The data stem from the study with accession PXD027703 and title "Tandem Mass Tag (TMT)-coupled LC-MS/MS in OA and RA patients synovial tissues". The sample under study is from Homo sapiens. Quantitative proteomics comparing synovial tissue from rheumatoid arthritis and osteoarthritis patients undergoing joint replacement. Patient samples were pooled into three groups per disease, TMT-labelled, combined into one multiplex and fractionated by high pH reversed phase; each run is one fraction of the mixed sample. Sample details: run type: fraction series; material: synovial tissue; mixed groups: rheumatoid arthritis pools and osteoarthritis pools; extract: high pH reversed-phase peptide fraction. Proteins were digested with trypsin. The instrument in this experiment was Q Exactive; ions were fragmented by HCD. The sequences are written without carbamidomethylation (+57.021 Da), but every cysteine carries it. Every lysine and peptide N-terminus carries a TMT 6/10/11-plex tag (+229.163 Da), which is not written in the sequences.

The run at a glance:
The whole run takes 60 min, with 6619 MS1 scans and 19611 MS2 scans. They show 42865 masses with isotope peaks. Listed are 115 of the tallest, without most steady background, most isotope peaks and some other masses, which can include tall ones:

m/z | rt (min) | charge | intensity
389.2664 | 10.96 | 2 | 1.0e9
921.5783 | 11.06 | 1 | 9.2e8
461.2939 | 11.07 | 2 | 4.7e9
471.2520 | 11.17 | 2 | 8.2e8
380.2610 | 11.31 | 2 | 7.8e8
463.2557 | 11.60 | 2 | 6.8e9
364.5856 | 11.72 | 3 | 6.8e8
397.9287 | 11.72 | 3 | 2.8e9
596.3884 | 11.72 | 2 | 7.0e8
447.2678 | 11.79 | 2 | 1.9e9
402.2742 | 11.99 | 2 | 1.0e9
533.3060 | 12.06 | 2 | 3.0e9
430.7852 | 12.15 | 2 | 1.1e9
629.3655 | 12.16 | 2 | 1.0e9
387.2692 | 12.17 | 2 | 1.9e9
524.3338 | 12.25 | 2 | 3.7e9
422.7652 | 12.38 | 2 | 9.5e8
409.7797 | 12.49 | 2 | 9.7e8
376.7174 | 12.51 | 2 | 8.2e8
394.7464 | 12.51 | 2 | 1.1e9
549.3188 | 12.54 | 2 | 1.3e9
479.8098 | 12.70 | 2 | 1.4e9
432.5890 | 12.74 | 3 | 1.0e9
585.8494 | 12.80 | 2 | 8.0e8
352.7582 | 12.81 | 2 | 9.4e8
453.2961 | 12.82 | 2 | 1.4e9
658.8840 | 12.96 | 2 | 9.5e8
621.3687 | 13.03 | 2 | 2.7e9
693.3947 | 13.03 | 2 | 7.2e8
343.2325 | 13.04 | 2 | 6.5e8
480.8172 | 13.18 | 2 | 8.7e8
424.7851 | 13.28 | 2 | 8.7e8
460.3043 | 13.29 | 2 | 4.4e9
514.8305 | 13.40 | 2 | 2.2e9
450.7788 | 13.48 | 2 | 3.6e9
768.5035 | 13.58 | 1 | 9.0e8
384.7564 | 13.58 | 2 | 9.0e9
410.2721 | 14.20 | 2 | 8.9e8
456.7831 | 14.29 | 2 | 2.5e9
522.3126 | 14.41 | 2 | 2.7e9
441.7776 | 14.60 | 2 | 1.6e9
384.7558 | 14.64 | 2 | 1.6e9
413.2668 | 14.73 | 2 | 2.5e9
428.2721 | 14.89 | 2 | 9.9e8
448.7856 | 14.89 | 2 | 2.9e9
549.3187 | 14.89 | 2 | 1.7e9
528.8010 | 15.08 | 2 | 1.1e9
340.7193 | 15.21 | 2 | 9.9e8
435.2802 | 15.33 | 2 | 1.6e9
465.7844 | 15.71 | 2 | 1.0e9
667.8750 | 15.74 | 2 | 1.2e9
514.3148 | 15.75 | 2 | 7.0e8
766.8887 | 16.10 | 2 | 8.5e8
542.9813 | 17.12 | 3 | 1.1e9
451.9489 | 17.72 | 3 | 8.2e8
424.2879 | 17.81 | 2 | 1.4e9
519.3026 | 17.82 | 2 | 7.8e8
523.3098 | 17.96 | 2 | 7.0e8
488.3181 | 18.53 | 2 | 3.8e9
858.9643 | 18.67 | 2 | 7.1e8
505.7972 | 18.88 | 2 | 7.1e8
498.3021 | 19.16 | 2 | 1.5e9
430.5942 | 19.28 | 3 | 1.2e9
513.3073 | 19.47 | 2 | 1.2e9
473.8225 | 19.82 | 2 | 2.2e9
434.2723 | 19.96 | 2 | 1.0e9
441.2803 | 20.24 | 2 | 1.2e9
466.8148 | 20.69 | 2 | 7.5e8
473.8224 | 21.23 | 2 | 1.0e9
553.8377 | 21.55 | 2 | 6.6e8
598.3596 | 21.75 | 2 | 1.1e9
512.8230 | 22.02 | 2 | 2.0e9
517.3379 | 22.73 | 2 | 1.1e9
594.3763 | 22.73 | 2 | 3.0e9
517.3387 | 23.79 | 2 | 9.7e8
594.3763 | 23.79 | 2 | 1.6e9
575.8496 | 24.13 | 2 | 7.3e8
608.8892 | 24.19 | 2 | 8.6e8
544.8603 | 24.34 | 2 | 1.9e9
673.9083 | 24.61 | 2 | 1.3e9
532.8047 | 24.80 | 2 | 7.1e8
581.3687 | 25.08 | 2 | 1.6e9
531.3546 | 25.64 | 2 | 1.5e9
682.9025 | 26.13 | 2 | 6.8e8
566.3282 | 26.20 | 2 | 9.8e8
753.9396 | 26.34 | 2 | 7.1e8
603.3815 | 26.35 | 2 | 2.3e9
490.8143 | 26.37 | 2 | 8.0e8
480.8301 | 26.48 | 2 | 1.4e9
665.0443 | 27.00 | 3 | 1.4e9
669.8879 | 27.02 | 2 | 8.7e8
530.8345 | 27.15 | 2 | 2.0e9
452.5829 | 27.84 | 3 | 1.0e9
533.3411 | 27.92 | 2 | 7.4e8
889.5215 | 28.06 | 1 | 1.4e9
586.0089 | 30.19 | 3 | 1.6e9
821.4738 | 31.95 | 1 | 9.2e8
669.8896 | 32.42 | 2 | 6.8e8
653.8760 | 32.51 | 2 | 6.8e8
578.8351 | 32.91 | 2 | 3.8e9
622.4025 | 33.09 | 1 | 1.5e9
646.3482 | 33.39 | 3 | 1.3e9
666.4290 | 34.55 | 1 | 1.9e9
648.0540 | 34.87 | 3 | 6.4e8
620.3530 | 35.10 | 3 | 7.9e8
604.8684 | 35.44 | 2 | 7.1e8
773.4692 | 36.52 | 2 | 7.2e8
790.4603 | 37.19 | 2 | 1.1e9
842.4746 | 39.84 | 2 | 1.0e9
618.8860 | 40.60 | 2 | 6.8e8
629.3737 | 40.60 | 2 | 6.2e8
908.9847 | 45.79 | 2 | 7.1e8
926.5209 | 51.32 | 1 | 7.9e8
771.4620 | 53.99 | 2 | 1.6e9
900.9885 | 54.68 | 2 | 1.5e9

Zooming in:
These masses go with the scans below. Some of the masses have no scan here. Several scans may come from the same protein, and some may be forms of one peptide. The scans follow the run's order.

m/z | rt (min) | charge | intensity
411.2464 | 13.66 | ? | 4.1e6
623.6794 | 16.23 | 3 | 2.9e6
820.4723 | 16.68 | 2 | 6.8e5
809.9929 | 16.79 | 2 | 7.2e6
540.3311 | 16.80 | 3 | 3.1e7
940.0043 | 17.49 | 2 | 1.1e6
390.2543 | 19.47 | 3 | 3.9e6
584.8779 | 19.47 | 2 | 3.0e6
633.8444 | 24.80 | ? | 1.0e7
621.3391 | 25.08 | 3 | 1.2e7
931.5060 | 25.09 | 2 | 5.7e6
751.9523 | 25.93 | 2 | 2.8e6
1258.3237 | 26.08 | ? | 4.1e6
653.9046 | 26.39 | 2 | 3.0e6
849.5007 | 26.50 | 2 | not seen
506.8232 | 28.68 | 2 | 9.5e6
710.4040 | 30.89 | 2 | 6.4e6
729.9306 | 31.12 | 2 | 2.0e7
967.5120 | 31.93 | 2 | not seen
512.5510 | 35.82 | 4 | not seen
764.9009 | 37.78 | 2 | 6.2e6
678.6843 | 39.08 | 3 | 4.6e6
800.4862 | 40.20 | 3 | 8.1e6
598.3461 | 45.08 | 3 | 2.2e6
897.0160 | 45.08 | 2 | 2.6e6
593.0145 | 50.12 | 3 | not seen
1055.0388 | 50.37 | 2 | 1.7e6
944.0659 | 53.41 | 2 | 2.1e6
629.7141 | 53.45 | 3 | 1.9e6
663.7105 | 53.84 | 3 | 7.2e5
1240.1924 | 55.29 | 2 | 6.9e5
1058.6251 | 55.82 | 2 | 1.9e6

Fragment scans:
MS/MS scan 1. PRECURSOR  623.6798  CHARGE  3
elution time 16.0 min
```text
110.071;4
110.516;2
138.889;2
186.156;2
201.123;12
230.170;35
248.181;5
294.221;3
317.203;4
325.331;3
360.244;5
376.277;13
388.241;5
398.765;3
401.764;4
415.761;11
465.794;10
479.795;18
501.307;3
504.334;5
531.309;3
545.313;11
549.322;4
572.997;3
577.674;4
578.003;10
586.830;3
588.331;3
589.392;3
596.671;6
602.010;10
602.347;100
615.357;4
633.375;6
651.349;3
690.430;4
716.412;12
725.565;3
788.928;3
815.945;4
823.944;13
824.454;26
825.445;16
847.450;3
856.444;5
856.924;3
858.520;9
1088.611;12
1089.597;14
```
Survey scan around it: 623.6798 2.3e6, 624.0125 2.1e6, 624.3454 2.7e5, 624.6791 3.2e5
Peptide call: KNEQMM(ox)EQK
P(correct): 98%
Not ruled out: none close
Peak annotations: 376.277 -> y1, 504.334 -> y2, 633.375 -> y3, 294.221 -> b1++, 415.761 -> b3++, 479.795 -> b4++, 1089.597 -> b5, 545.313 -> b5++, 615.357 -> y3-H2O, 716.412 -> y4-CH4SO, 847.450 -> y5-CH4SO, 602.347 -> prec-CH4SO+++, 230.170 -> intact tag

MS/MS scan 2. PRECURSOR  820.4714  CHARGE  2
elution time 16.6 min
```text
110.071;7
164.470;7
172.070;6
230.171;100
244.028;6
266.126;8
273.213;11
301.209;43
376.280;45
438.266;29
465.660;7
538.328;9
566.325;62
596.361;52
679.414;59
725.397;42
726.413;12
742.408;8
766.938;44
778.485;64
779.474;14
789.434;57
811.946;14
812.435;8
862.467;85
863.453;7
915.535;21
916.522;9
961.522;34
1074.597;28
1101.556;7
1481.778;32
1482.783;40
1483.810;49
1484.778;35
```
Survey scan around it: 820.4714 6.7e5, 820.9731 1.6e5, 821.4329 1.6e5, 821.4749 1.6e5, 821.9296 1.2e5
Peptide call: AHQLVHEGYK
P(correct): 99%
Not ruled out: none close
Peak annotations: 376.280 -> y1, 596.361 -> y3, 725.397 -> y4, 862.467 -> y5, 961.522 -> y6, 1074.597 -> y7, 301.209 -> b1, 438.266 -> b2, 566.325 -> b3, 679.414 -> b4, 778.485 -> b5, 915.535 -> b6, 273.213 -> a1, 538.328 -> a3, 811.946 -> prec-NH3++, 266.126 -> HQ internal, 110.071 -> imm. H, 230.171 -> intact tag

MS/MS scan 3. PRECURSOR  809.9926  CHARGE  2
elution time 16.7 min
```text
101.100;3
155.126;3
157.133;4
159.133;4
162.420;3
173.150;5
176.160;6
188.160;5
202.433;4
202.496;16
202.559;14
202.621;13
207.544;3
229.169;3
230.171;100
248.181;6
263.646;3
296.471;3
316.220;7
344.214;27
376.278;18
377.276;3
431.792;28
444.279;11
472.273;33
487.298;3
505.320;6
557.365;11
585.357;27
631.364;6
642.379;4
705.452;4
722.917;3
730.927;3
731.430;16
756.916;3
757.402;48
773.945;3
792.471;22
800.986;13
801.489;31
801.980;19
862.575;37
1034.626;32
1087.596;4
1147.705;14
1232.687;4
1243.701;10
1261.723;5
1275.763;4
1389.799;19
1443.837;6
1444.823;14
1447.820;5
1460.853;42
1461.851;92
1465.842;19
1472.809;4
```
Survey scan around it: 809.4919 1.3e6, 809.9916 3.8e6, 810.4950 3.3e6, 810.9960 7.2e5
Peptide call: NQIGDKEK
P(correct): 99%
Not ruled out: none close
Peak annotations: 376.278 -> y1, 505.320 -> y2, 862.575 -> y3, 1034.626 -> y5, 1147.705 -> y6, 1275.763 -> y7, 344.214 -> b1, 472.273 -> b2, 585.357 -> b3, 642.379 -> b4, 757.402 -> b5, 1243.701 -> b7, 316.220 -> a1, 444.279 -> a2, 557.365 -> a3, 800.986 -> prec-H2O++, 801.489 -> prec-NH3++, 230.171 -> intact tag

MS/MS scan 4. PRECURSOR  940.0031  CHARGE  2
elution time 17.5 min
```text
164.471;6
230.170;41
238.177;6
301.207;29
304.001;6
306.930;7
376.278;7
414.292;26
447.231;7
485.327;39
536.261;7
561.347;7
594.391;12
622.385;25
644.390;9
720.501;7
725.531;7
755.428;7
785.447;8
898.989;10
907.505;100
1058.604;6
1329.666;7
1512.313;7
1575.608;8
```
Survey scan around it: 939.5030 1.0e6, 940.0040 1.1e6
Peptide call: AIAHYEQQM(ox)GQK as its M+1 isotope
P(correct): 98%
Not ruled out: none close
Peak annotations: 376.278 -> y1, 561.347 -> y3, 301.207 -> b1, 414.292 -> b2, 485.327 -> b3, 622.385 -> b4, 785.447 -> b5, 644.390 -> y4-CH4SO, 1329.666 -> y9-CH4SO, 594.391 -> a4, 907.505 -> prec-CH4SO++, 230.170 -> intact tag

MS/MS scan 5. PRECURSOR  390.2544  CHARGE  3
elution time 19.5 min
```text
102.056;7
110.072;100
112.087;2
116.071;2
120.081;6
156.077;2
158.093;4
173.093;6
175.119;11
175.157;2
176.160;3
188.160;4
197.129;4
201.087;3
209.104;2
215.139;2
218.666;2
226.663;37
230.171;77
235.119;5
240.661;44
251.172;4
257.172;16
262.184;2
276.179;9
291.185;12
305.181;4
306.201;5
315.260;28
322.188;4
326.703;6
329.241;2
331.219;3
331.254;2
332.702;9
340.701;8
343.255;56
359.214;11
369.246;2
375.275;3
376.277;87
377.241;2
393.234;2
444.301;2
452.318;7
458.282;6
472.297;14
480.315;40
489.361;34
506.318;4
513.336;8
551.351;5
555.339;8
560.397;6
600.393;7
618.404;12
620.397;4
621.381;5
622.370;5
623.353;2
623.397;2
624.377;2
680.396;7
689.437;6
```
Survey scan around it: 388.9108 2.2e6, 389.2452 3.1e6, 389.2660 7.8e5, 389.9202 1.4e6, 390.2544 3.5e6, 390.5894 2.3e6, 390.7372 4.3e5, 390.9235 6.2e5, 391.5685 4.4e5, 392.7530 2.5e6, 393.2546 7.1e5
Peptide call: GPQPALK
P(correct): 85%
Not ruled out: none close
Peak annotations: 376.277 -> y1, 489.361 -> y2, 560.397 -> y3, 680.396 -> b5, 230.171 -> intact tag

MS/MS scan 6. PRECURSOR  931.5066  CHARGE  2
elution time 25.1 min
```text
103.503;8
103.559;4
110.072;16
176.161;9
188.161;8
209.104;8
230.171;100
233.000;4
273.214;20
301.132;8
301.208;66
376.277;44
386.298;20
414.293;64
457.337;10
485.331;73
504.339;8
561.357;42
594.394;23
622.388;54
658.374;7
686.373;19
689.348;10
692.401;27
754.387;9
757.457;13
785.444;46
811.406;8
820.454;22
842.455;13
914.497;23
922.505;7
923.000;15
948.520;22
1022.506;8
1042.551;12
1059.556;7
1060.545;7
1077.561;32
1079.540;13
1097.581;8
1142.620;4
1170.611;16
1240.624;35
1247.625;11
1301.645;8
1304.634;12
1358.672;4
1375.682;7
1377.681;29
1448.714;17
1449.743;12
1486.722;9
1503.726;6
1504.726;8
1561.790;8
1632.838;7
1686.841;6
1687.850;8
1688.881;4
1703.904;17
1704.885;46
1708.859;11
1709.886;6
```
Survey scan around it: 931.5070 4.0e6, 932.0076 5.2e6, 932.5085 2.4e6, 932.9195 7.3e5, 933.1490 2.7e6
Peptide call: AIAHYEQQMGQK
P(correct): 99%
Not ruled out: none close
Peak annotations: 376.277 -> y1, 504.339 -> y2, 561.357 -> y3, 692.401 -> y4, 820.454 -> y5, 948.520 -> y6, 1077.561 -> y7, 1240.624 -> y8, 1377.681 -> y9, 689.348 -> y9++, 1448.714 -> y10, 1561.790 -> y11, 301.208 -> b1, 414.293 -> b2, 485.331 -> b3, 622.388 -> b4, 785.444 -> b5, 914.497 -> b6, 1042.551 -> b7, 1170.611 -> b8, 1301.645 -> b9, 1358.672 -> b10, 1486.722 -> b11, 1059.556 -> y7-H2O, 1060.545 -> y7-NH3, 273.214 -> a1, 386.298 -> a2, 457.337 -> a3, 594.394 -> a4, 757.457 -> a5, 1142.620 -> a8, 922.505 -> prec-H2O++, 923.000 -> prec-NH3++, 209.104 -> AH internal, 301.132 -> HY internal, 110.072 -> imm. H, 230.171 -> intact tag

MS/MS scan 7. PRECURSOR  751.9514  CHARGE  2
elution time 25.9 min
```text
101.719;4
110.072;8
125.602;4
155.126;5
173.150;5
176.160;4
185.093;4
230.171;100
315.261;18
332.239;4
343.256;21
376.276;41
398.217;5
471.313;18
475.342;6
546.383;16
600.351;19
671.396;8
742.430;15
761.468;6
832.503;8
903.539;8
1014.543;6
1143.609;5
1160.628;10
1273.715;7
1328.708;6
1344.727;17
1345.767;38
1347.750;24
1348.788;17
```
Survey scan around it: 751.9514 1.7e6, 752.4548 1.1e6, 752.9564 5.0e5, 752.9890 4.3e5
Peptide call: IQEAASQGLK
P(correct): 99%
Not ruled out: none close
Peak annotations: 376.276 -> y1, 546.383 -> y3, 761.468 -> y5, 832.503 -> y6, 903.539 -> y7, 1160.628 -> y9, 343.256 -> b1, 471.313 -> b2, 600.351 -> b3, 671.396 -> b4, 742.430 -> b5, 1014.543 -> b8, 1143.609 -> y9-NH3, 315.261 -> a1, 230.171 -> intact tag

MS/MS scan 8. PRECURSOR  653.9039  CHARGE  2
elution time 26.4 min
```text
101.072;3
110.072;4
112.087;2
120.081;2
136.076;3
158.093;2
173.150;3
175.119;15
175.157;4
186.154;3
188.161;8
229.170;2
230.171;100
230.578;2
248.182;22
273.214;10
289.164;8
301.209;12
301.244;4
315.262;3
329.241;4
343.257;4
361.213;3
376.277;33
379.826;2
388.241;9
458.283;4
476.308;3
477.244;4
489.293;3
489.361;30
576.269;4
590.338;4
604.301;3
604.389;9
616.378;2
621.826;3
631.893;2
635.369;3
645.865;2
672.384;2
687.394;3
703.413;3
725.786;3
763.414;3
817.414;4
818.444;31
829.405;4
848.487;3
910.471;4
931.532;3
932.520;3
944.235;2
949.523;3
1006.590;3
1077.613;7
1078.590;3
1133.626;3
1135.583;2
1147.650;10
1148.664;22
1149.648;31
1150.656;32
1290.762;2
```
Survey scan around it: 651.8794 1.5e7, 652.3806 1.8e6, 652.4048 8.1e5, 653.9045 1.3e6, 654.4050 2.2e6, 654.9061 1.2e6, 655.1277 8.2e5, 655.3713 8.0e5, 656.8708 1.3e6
Peptide call: ASTTLDIK
P(correct): 99%
Not ruled out: none close
Peak annotations: 376.277 -> y1, 489.361 -> y2, 604.389 -> y3, 1006.590 -> y7, 301.209 -> b1, 388.241 -> b2, 489.293 -> b3, 590.338 -> b4, 703.413 -> b5, 818.444 -> b6, 931.532 -> b7, 273.214 -> a1, 230.171 -> intact tag

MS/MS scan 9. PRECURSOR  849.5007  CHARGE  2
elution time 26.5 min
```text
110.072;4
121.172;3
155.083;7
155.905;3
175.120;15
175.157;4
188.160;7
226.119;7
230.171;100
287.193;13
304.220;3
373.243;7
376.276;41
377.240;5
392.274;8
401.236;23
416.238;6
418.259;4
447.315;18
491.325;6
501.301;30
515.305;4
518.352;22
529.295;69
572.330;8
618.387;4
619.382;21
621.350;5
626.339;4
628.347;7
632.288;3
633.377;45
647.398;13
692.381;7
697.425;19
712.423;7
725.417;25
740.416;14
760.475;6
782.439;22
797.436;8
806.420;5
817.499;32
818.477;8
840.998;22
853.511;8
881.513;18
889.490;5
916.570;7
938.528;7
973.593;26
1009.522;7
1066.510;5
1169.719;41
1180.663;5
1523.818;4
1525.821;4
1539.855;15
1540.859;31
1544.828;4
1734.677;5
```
Peptide call: GNQPVGVGLEAAK
P(correct): 99%
Not ruled out: none close
Peak annotations: 376.276 -> y1, 447.315 -> y2, 518.352 -> y3, 647.398 -> y4, 760.475 -> y5, 817.499 -> y6, 916.570 -> y7, 973.593 -> y8, 1169.719 -> y10, 287.193 -> b1, 401.236 -> b2, 529.295 -> b3, 725.417 -> b5, 782.439 -> b6, 881.513 -> b7, 938.528 -> b8, 1180.663 -> b10, 373.243 -> a2, 501.301 -> a3, 697.425 -> a5, 853.511 -> a7, 840.998 -> prec-NH3++, 226.119 -> QP internal, 230.171 -> intact tag

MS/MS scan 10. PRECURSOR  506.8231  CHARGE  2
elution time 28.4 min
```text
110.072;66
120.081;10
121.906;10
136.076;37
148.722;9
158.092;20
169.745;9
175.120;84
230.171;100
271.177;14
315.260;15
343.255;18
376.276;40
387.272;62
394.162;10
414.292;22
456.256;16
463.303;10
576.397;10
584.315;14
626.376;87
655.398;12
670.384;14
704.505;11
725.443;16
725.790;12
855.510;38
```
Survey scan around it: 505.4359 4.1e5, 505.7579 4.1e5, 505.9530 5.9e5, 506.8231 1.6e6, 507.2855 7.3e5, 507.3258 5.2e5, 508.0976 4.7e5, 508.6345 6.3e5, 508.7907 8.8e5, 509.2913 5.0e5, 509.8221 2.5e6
Peptide call: IAPDVLR
P(correct): 70%
Not ruled out: none close
Peak annotations: 175.120 -> y1, 387.272 -> y3, 670.384 -> y6, 343.255 -> b1, 414.292 -> b2, 626.376 -> b4, 725.443 -> b5, 158.092 -> y1-NH3, 271.177 -> y2-NH3, 315.260 -> a1, 230.171 -> intact tag

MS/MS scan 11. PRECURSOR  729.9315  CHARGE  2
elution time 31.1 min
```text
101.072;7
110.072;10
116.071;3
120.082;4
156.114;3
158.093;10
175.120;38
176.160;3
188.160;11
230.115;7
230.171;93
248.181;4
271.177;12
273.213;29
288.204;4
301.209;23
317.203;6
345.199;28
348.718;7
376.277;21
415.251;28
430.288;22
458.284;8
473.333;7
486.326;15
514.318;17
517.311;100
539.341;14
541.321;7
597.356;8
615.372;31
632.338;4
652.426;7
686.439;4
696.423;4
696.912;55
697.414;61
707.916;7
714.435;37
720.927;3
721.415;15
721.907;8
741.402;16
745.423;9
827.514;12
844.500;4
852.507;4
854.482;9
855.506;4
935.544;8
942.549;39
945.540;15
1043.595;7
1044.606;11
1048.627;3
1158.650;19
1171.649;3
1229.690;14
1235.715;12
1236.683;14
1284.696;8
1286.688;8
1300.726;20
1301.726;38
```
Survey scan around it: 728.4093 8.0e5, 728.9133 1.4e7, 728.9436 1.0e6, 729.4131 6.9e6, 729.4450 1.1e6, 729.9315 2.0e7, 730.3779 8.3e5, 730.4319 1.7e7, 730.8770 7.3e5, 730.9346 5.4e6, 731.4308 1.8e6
Peptide call: ANVTVLDTQIR
P(correct): 99%
Not ruled out: none close
Peak annotations: 175.120 -> y1, 288.204 -> y2, 517.311 -> y4, 632.338 -> y5, 745.423 -> y6, 945.540 -> y8, 1044.606 -> y9, 1158.650 -> y10, 301.209 -> b1, 415.251 -> b2, 514.318 -> b3, 615.372 -> b4, 714.435 -> b5, 827.514 -> b6, 942.549 -> b7, 1043.595 -> b8, 1171.649 -> b9, 158.093 -> y1-NH3, 271.177 -> y2-NH3, 597.356 -> b4-H2O, 696.423 -> b5-H2O, 697.414 -> b5-NH3, 273.213 -> a1, 486.326 -> a3, 686.439 -> a5, 720.927 -> prec-H2O++, 721.415 -> prec-NH3++, 230.115 -> TQ internal, 101.072 -> imm. Q, 230.171 -> intact tag

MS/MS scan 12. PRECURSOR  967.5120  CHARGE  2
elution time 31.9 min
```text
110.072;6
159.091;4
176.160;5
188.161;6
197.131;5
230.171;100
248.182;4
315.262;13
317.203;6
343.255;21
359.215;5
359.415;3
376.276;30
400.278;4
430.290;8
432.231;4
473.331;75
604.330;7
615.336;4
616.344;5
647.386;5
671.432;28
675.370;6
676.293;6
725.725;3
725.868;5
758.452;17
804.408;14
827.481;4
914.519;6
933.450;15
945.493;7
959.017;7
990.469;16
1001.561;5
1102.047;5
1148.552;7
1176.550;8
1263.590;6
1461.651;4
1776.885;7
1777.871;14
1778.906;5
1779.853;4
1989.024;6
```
Peptide call: ITCAEEGWSPTPK
P(correct): 99%
Not ruled out: none close
Peak annotations: 376.276 -> y1, 473.331 -> y2, 671.432 -> y4, 758.452 -> y5, 1001.561 -> y7, 343.255 -> b1, 604.330 -> b3, 675.370 -> b4, 804.408 -> b5, 933.450 -> b6, 990.469 -> b7, 1176.550 -> b8, 1263.590 -> b9, 315.262 -> a1, 159.091 -> imm. W, 230.171 -> intact tag

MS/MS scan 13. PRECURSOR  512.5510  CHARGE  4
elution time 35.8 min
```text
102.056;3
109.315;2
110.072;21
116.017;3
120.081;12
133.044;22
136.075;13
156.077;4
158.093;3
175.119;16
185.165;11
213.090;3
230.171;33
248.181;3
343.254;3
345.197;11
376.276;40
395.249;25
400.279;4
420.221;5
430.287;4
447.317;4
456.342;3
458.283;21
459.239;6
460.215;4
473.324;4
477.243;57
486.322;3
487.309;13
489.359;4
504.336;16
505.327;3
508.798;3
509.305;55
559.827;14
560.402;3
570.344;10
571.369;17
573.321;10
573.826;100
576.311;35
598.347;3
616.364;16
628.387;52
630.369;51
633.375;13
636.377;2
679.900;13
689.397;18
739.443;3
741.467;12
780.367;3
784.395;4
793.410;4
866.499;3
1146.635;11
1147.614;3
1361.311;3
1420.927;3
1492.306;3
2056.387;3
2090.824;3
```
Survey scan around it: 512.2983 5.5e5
Peptide call: KSDIDEIVLVGGSTR
P(correct): 99%
Not ruled out: none close
Peak annotations: 175.119 -> y1, 420.221 -> y4, 477.243 -> y5, 576.311 -> y6, 689.397 -> y7, 345.197 -> y7++, 395.249 -> b3++, 509.305 -> b5++, 1146.635 -> b6, 573.826 -> b6++, 630.369 -> b7++, 679.900 -> b8++, 158.093 -> y1-NH3, 460.215 -> y5-NH3, 102.056 -> imm. E, 230.171 -> intact tag

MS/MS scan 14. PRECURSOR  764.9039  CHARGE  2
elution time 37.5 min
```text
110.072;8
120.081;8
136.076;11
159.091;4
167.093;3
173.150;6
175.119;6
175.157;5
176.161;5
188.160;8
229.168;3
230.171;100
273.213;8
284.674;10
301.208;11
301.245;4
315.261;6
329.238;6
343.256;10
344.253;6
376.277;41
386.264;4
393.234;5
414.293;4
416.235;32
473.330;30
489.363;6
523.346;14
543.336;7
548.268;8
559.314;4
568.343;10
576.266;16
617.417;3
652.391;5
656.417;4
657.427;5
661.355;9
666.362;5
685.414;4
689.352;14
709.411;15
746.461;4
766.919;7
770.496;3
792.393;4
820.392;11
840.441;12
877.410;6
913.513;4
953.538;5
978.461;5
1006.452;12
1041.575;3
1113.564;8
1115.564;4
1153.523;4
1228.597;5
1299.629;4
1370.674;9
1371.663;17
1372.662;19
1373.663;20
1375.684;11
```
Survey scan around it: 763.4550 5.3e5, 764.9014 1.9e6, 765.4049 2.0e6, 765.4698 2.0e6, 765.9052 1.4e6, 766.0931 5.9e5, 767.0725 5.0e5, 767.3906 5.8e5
Peptide call: ADCLMGEFK
P(correct): 99%
Not ruled out: none close
Peak annotations: 376.277 -> y1, 523.346 -> y2, 652.391 -> y3, 709.411 -> y4, 953.538 -> y6, 1113.564 -> y7, 1228.597 -> y8, 301.208 -> b1, 416.235 -> b2, 576.266 -> b3, 689.352 -> b4, 820.392 -> b5, 877.410 -> b6, 1006.452 -> b7, 1153.523 -> b8, 273.213 -> a1, 548.268 -> a3, 661.355 -> a4, 792.393 -> a5, 978.461 -> a7, 120.081 -> imm. F, 230.171 -> intact tag

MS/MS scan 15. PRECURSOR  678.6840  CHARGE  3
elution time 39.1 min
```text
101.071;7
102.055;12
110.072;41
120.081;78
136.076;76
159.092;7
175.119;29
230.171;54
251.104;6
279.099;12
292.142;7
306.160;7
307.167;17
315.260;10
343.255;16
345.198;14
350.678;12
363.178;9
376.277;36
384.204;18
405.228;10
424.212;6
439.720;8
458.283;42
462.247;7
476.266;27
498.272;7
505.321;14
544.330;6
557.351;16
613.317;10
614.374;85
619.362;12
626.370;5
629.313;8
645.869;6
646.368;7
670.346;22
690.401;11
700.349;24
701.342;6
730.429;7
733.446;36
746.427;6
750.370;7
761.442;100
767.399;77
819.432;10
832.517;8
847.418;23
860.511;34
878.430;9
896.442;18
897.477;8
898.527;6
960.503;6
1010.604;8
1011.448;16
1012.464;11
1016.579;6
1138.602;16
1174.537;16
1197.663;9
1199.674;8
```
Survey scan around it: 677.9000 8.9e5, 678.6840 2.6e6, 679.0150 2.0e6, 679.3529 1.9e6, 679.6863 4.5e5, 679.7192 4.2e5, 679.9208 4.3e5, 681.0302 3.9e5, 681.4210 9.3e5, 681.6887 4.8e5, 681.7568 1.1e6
Peptide call: IDVGFVYDEPGHAVMR
P(correct): 99%
Not ruled out: none close
Peak annotations: 175.119 -> y1, 306.160 -> y2, 405.228 -> y3, 476.266 -> y4, 307.167 -> y5++, 670.346 -> y6, 767.399 -> y7, 384.204 -> y7++, 896.442 -> y8, 1174.537 -> y10, 343.255 -> b1, 458.283 -> b2, 557.351 -> b3, 614.374 -> b4, 761.442 -> b5, 860.511 -> b6, 1138.602 -> b8, 750.370 -> y7-NH3, 878.430 -> y8-H2O, 439.720 -> y8-H2O++, 315.260 -> a1, 733.446 -> a5, 832.517 -> a6, 251.104 -> YD-CO internal, 279.099 -> YD internal, 292.142 -> PGH internal, 363.178 -> PGHA internal, 462.247 -> PGHAV internal, 102.055 -> imm. E, 110.072 -> imm. H, 120.081 -> imm. F, 136.076 -> imm. Y, 230.171 -> intact tag

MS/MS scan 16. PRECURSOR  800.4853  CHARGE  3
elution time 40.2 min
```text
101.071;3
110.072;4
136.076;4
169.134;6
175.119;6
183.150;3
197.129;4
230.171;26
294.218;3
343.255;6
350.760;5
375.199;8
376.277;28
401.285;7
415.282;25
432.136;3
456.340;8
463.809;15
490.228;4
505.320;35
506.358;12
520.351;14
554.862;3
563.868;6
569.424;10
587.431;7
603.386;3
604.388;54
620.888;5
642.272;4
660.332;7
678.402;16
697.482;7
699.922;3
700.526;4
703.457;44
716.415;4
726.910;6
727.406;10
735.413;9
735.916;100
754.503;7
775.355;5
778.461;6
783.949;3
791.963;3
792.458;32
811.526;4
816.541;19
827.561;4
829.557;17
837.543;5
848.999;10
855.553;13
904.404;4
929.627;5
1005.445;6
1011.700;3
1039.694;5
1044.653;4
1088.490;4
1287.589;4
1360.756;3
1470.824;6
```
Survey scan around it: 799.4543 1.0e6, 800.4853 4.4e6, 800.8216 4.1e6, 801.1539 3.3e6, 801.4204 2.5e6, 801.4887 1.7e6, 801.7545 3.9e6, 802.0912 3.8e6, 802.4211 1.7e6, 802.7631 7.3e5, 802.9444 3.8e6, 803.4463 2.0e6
Peptide call: KLEPISNDDLLVVEK
P(correct): 99%
Not ruled out: none close
Peak annotations: 376.277 -> y1, 505.320 -> y2, 604.388 -> y3, 703.457 -> y4, 816.541 -> y5, 929.627 -> y6, 1044.653 -> y7, 1360.756 -> y10, 587.431 -> b1, 294.218 -> b1++, 350.760 -> b2++, 829.557 -> b3, 415.282 -> b3++, 463.809 -> b4++, 1039.694 -> b5, 520.351 -> b5++, 563.868 -> b6++, 620.888 -> b7++, 678.402 -> b8++, 1470.824 -> b9, 735.916 -> b9++, 792.458 -> b10++, 848.999 -> b11++, 554.862 -> b6-H2O++, 726.910 -> b9-H2O++, 727.406 -> b9-NH3++, 783.949 -> b10-NH3++, 1011.700 -> a5, 432.136 -> SNDD internal, 642.272 -> PISNDD internal, 230.171 -> intact tag

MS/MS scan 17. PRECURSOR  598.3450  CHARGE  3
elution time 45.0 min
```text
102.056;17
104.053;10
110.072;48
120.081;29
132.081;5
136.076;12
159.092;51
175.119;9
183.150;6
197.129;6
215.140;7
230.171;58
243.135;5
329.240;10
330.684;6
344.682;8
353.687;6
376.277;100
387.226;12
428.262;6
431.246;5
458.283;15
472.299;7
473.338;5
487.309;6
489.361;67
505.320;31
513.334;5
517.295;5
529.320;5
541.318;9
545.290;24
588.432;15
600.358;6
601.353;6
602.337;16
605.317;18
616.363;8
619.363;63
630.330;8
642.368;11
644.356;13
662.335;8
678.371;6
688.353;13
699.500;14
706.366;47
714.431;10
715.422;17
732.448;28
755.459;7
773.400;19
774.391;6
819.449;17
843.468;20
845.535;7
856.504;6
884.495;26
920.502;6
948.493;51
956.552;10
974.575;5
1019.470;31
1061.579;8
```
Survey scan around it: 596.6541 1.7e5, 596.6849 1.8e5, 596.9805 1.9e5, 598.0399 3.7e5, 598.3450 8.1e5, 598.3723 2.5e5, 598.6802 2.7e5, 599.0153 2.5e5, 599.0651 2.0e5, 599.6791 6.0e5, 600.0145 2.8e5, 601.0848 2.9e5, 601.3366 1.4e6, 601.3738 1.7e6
Peptide call: VEM(ox)TLEILNEK
P(correct): 99%
Not ruled out: none close
Peak annotations: 376.277 -> y1, 505.320 -> y2, 619.363 -> y3, 732.448 -> y4, 845.535 -> y5, 974.575 -> y6, 329.240 -> b1, 458.283 -> b2, 605.317 -> b3, 706.366 -> b4, 819.449 -> b5, 948.493 -> b6, 1061.579 -> b7, 487.309 -> y2-H2O, 601.353 -> y3-H2O, 602.337 -> y3-NH3, 714.431 -> y4-H2O, 715.422 -> y4-NH3, 541.318 -> b3-CH4SO, 642.368 -> b4-CH4SO, 688.353 -> b4-H2O, 884.495 -> b6-CH4SO, 678.371 -> a4, 920.502 -> a6, 197.129 -> TL-H2O internal, 215.140 -> TL internal, 243.135 -> LE internal, 102.056 -> imm. E, 104.053 -> imm. M, 230.171 -> intact tag

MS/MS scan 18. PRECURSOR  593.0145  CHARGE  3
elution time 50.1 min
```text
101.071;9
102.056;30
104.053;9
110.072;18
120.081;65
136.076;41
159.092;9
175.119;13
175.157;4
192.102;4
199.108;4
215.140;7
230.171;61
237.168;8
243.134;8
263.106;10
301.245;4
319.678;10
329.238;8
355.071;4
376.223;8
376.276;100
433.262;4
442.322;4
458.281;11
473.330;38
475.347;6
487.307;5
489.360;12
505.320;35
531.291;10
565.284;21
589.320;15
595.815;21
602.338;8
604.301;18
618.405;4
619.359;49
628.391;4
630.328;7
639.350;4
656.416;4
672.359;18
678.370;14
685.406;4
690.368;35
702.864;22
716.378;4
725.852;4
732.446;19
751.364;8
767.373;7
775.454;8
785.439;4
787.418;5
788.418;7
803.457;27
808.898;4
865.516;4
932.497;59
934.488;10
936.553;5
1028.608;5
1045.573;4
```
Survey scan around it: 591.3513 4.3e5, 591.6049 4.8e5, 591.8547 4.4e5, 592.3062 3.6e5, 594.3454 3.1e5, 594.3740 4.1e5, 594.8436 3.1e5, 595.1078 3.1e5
Against scan 17, the neutral mass is about 15.99 Da lighter. Recurring here: that scan's b1, b2, y1, y2, y3 and y4. Shifted by that mass: that scan's b3 to 589.320, b4 to 690.368, b5 to 803.457, b6 to 932.497, b7 to 1045.573.
Peptide call: VEMTLEILNEK
P(correct): 99%
Not ruled out: none close
Peak annotations: 376.276 -> y1, 505.320 -> y2, 619.359 -> y3, 732.446 -> y4, 329.238 -> b1, 458.281 -> b2, 589.320 -> b3, 690.368 -> b4, 803.457 -> b5, 932.497 -> b6, 1045.573 -> b7, 487.307 -> y2-H2O, 602.338 -> y3-NH3, 716.378 -> y10-NH3++, 672.359 -> b4-H2O, 785.439 -> b5-H2O, 301.245 -> a1, 775.454 -> a5, 215.140 -> TL internal, 243.134 -> LE internal, 102.056 -> imm. E, 104.053 -> imm. M, 230.171 -> intact tag

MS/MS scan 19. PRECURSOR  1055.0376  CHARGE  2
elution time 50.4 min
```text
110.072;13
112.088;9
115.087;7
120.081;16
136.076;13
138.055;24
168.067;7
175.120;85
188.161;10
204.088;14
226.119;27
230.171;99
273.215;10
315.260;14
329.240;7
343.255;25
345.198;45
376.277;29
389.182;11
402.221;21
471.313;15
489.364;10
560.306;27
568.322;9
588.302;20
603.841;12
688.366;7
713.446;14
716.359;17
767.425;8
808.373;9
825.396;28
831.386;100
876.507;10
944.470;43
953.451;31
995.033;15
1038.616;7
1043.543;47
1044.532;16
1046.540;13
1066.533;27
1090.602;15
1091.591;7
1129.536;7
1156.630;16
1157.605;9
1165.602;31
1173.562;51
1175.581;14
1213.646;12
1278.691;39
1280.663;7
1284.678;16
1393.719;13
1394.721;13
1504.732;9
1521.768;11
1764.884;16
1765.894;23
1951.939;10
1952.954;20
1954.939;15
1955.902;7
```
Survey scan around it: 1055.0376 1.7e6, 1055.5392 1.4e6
Peptide call: DGWQDIVIGAPQYFDR
P(correct): 99%
Not ruled out: none close
Peak annotations: 175.120 -> y1, 825.396 -> y6, 953.451 -> y8, 1066.533 -> y9, 1165.602 -> y10, 1278.691 -> y11, 1393.719 -> y12, 1521.768 -> y13, 1764.884 -> y15, 345.198 -> b1, 402.221 -> b2, 588.302 -> b3, 716.359 -> b4, 831.386 -> b5, 944.470 -> b6, 1043.543 -> b7, 1156.630 -> b8, 1213.646 -> b9, 1284.678 -> b10, 808.373 -> y6-NH3, 1504.732 -> y13-NH3, 560.306 -> a3, 688.366 -> a4, 226.119 -> PQ internal, 389.182 -> PQY internal, 112.088 -> imm. R-NH3, 120.081 -> imm. F, 136.076 -> imm. Y, 230.171 -> intact tag, 1394.721 -> y12 isotope, 1765.894 -> y15 isotope

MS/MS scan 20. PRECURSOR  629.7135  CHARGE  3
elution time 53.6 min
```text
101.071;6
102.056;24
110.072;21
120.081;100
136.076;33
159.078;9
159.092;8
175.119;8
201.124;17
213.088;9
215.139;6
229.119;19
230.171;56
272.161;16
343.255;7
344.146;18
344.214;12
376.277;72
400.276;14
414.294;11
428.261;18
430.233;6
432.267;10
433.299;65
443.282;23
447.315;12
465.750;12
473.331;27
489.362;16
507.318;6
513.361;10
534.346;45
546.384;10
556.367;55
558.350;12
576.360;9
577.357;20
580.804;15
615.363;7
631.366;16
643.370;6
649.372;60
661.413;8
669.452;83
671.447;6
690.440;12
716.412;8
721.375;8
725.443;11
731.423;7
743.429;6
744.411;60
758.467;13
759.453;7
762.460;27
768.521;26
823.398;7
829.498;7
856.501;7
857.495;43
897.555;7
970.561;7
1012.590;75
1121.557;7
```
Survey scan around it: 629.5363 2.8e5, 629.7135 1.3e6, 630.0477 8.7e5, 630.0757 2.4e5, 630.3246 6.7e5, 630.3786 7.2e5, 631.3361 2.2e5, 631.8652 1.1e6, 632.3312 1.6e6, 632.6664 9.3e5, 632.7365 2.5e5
Peptide call: NVLIVEDIIDTGK
P(correct): 99%
Not ruled out: none close
Peak annotations: 376.277 -> y1, 433.299 -> y2, 534.346 -> y3, 649.372 -> y4, 762.460 -> y5, 344.214 -> b1, 443.282 -> b2, 556.367 -> b3, 669.452 -> b4, 768.521 -> b5, 897.555 -> b6, 1012.590 -> b7, 631.366 -> y4-H2O, 159.078 -> TG internal, 201.124 -> VE-CO internal, 229.119 -> VE internal, 344.146 -> VED internal, 102.056 -> imm. E, 230.171 -> intact tag

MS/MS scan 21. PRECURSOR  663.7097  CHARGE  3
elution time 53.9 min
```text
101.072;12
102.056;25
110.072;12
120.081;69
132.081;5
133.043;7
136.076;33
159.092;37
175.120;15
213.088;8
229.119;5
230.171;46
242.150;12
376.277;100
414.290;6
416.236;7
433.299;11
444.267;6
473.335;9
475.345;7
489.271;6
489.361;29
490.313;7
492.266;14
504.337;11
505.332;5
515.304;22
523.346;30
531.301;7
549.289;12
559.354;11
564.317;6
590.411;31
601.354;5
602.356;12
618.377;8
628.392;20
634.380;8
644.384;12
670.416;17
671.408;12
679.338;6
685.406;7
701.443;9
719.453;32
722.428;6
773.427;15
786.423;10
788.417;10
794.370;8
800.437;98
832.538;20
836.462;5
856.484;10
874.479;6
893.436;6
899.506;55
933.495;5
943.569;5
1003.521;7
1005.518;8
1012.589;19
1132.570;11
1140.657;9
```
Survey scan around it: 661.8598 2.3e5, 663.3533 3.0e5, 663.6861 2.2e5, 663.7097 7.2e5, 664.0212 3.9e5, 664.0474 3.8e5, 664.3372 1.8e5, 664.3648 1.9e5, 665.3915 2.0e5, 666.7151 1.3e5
Peptide call: GELVCLEEVLQNK
P(correct): 85%
Not ruled out: none close
Peak annotations: 376.277 -> y1, 490.313 -> y2, 618.377 -> y3, 601.354 -> y8++, 416.236 -> b2, 628.392 -> b4, 788.417 -> b5, 101.072 -> imm. Q, 102.056 -> imm. E, 133.043 -> imm. C(cam), 230.171 -> intact tag

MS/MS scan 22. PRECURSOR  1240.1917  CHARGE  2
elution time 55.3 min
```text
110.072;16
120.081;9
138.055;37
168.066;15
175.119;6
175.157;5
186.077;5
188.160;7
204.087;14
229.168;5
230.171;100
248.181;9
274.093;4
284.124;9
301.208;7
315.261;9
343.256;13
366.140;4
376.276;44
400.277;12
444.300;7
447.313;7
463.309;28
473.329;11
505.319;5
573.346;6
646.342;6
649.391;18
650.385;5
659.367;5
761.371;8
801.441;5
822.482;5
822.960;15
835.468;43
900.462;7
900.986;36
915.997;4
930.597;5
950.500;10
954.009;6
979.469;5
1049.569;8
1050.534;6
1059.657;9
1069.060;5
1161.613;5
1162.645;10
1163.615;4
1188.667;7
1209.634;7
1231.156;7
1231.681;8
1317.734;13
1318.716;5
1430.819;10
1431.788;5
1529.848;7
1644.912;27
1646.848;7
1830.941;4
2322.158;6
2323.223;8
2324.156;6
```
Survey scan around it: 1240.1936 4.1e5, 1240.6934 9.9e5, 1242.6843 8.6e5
Peptide call: LTEKEEEIVDWWSK
P(correct): 99%
Not ruled out: none close
Peak annotations: 376.276 -> y1, 463.309 -> y2, 649.391 -> y3, 835.468 -> y4, 950.500 -> y5, 1049.569 -> y6, 1162.645 -> y7, 646.342 -> y8++, 954.009 -> y11++, 1069.060 -> y13++, 343.256 -> b1, 444.300 -> b2, 573.346 -> b3, 930.597 -> b4, 1059.657 -> b5, 1188.667 -> b6, 1317.734 -> b7, 659.367 -> b7++, 1430.819 -> b8, 1644.912 -> b10, 822.960 -> b10++, 915.997 -> b11++, 315.261 -> a1, 1231.681 -> prec-NH3++, 230.171 -> intact tag

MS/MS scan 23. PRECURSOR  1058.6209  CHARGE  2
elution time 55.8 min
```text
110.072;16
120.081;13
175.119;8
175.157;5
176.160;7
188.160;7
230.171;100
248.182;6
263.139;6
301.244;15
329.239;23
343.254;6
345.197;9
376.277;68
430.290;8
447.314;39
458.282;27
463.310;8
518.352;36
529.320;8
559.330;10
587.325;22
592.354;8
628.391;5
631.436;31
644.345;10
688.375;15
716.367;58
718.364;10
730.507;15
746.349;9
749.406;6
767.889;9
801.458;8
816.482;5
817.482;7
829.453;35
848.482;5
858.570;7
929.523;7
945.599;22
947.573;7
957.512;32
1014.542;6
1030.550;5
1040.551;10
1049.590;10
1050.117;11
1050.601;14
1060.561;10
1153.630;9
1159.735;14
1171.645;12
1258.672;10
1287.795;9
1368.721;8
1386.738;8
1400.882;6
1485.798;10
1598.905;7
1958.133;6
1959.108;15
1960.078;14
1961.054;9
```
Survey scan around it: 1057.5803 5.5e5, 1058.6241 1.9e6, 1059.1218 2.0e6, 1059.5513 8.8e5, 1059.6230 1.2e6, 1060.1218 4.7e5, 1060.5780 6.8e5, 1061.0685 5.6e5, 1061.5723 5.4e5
Peptide call: VEEEIQTLSQVLAAK
P(correct): 99%
Not ruled out: none close
Peak annotations: 376.277 -> y1, 447.314 -> y2, 518.352 -> y3, 631.436 -> y4, 730.507 -> y5, 858.570 -> y6, 945.599 -> y7, 1159.735 -> y9, 1287.795 -> y10, 1400.882 -> y11, 329.239 -> b1, 458.282 -> b2, 587.325 -> b3, 716.367 -> b4, 829.453 -> b5, 957.512 -> b6, 1171.645 -> b8, 1258.672 -> b9, 1386.738 -> b10, 1485.798 -> b11, 1598.905 -> b12, 1040.551 -> b7-H2O, 1153.630 -> b8-H2O, 1368.721 -> b10-H2O, 301.244 -> a1, 430.290 -> a2, 559.330 -> a3, 688.375 -> a4, 801.458 -> a5, 929.523 -> a6, 1050.117 -> prec-NH3++, 230.171 -> intact tag

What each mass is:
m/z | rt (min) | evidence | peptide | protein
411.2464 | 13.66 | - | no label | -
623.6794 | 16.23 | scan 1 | KNEQMM(ox)EQK | GBP1
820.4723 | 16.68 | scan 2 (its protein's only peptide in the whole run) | AHQLVHEGYK | PPP6C (rests on one peptide)
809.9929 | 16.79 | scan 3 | NQIGDKEK | HSPA5
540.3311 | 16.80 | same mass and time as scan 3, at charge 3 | NQIGDKEK | HSPA5
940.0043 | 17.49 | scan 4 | AIAHYEQQM(ox)GQK as its M+1 isotope | GBP1 (or a close relative)
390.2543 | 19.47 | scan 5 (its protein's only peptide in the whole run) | GPQPALK | SSH3 (rests on one peptide)
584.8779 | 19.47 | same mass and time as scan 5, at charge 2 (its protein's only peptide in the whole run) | GPQPALK | SSH3 (rests on one peptide)
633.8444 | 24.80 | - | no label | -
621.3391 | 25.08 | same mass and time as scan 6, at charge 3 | AIAHYEQQMGQK | GBP1 (or a close relative)
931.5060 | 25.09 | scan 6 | AIAHYEQQMGQK | GBP1 (or a close relative)
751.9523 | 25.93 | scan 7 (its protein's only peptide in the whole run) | IQEAASQGLK | RFTN1 (rests on one peptide)
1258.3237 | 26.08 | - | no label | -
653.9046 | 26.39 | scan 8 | ASTTLDIK | MAP1B
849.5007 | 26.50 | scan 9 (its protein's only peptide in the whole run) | GNQPVGVGLEAAK | THBS2 (rests on one peptide)
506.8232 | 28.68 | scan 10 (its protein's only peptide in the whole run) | IAPDVLR (uncertain) | AP3B1 (or a close relative), if the peptide is right (rests on one peptide)
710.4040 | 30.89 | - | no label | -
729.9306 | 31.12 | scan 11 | ANVTVLDTQIR | MYOF
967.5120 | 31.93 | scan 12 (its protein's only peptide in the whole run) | ITCAEEGWSPTPK | CFHR2 (rests on one peptide)
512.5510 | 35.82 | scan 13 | KSDIDEIVLVGGSTR | HSPA5
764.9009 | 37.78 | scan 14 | ADCLMGEFK | MYOF
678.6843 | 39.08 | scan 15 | IDVGFVYDEPGHAVMR | MYOF
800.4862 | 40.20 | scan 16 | KLEPISNDDLLVVEK | MYOF
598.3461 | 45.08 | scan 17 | VEM(ox)TLEILNEK | MYOF
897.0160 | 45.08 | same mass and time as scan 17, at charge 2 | VEM(ox)TLEILNEK | MYOF
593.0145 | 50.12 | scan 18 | VEMTLEILNEK | MYOF
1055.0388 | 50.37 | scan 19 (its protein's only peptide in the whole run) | DGWQDIVIGAPQYFDR | ITGA6 (rests on one peptide)
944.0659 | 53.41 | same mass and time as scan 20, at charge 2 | NVLIVEDIIDTGK | HPRT1
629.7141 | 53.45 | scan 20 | NVLIVEDIIDTGK | HPRT1
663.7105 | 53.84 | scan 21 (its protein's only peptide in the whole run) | GELVCLEEVLQNK | RB1CC1 (rests on one peptide)
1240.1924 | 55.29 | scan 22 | LTEKEEEIVDWWSK | MYOF
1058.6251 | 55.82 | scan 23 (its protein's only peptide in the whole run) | VEEEIQTLSQVLAAK | TPD52 (rests on one peptide)

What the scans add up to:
- Scans 1, 4 and 6: 2 peptides of Guanylate-binding protein 1 (GBP1, P32455). These scans cover residues 331-342 and 512-520 of its 592 residues. 1 of the peptides could also come from a close relative.
- Scans 3 and 13: 2 peptides of Endoplasmic reticulum chaperone BiP (HSPA5, P11021). These scans cover residues 353-367 and 574-581 of its 654 residues.
- Scans 11, 14, 15, 16, 17, 18 and 22: 6 peptides of Myoferlin (MYOF, Q9NZM1). These scans cover residues 273-297, 553-567, 713-723, 1443-1456 and 1966-1976 of its 2061 residues.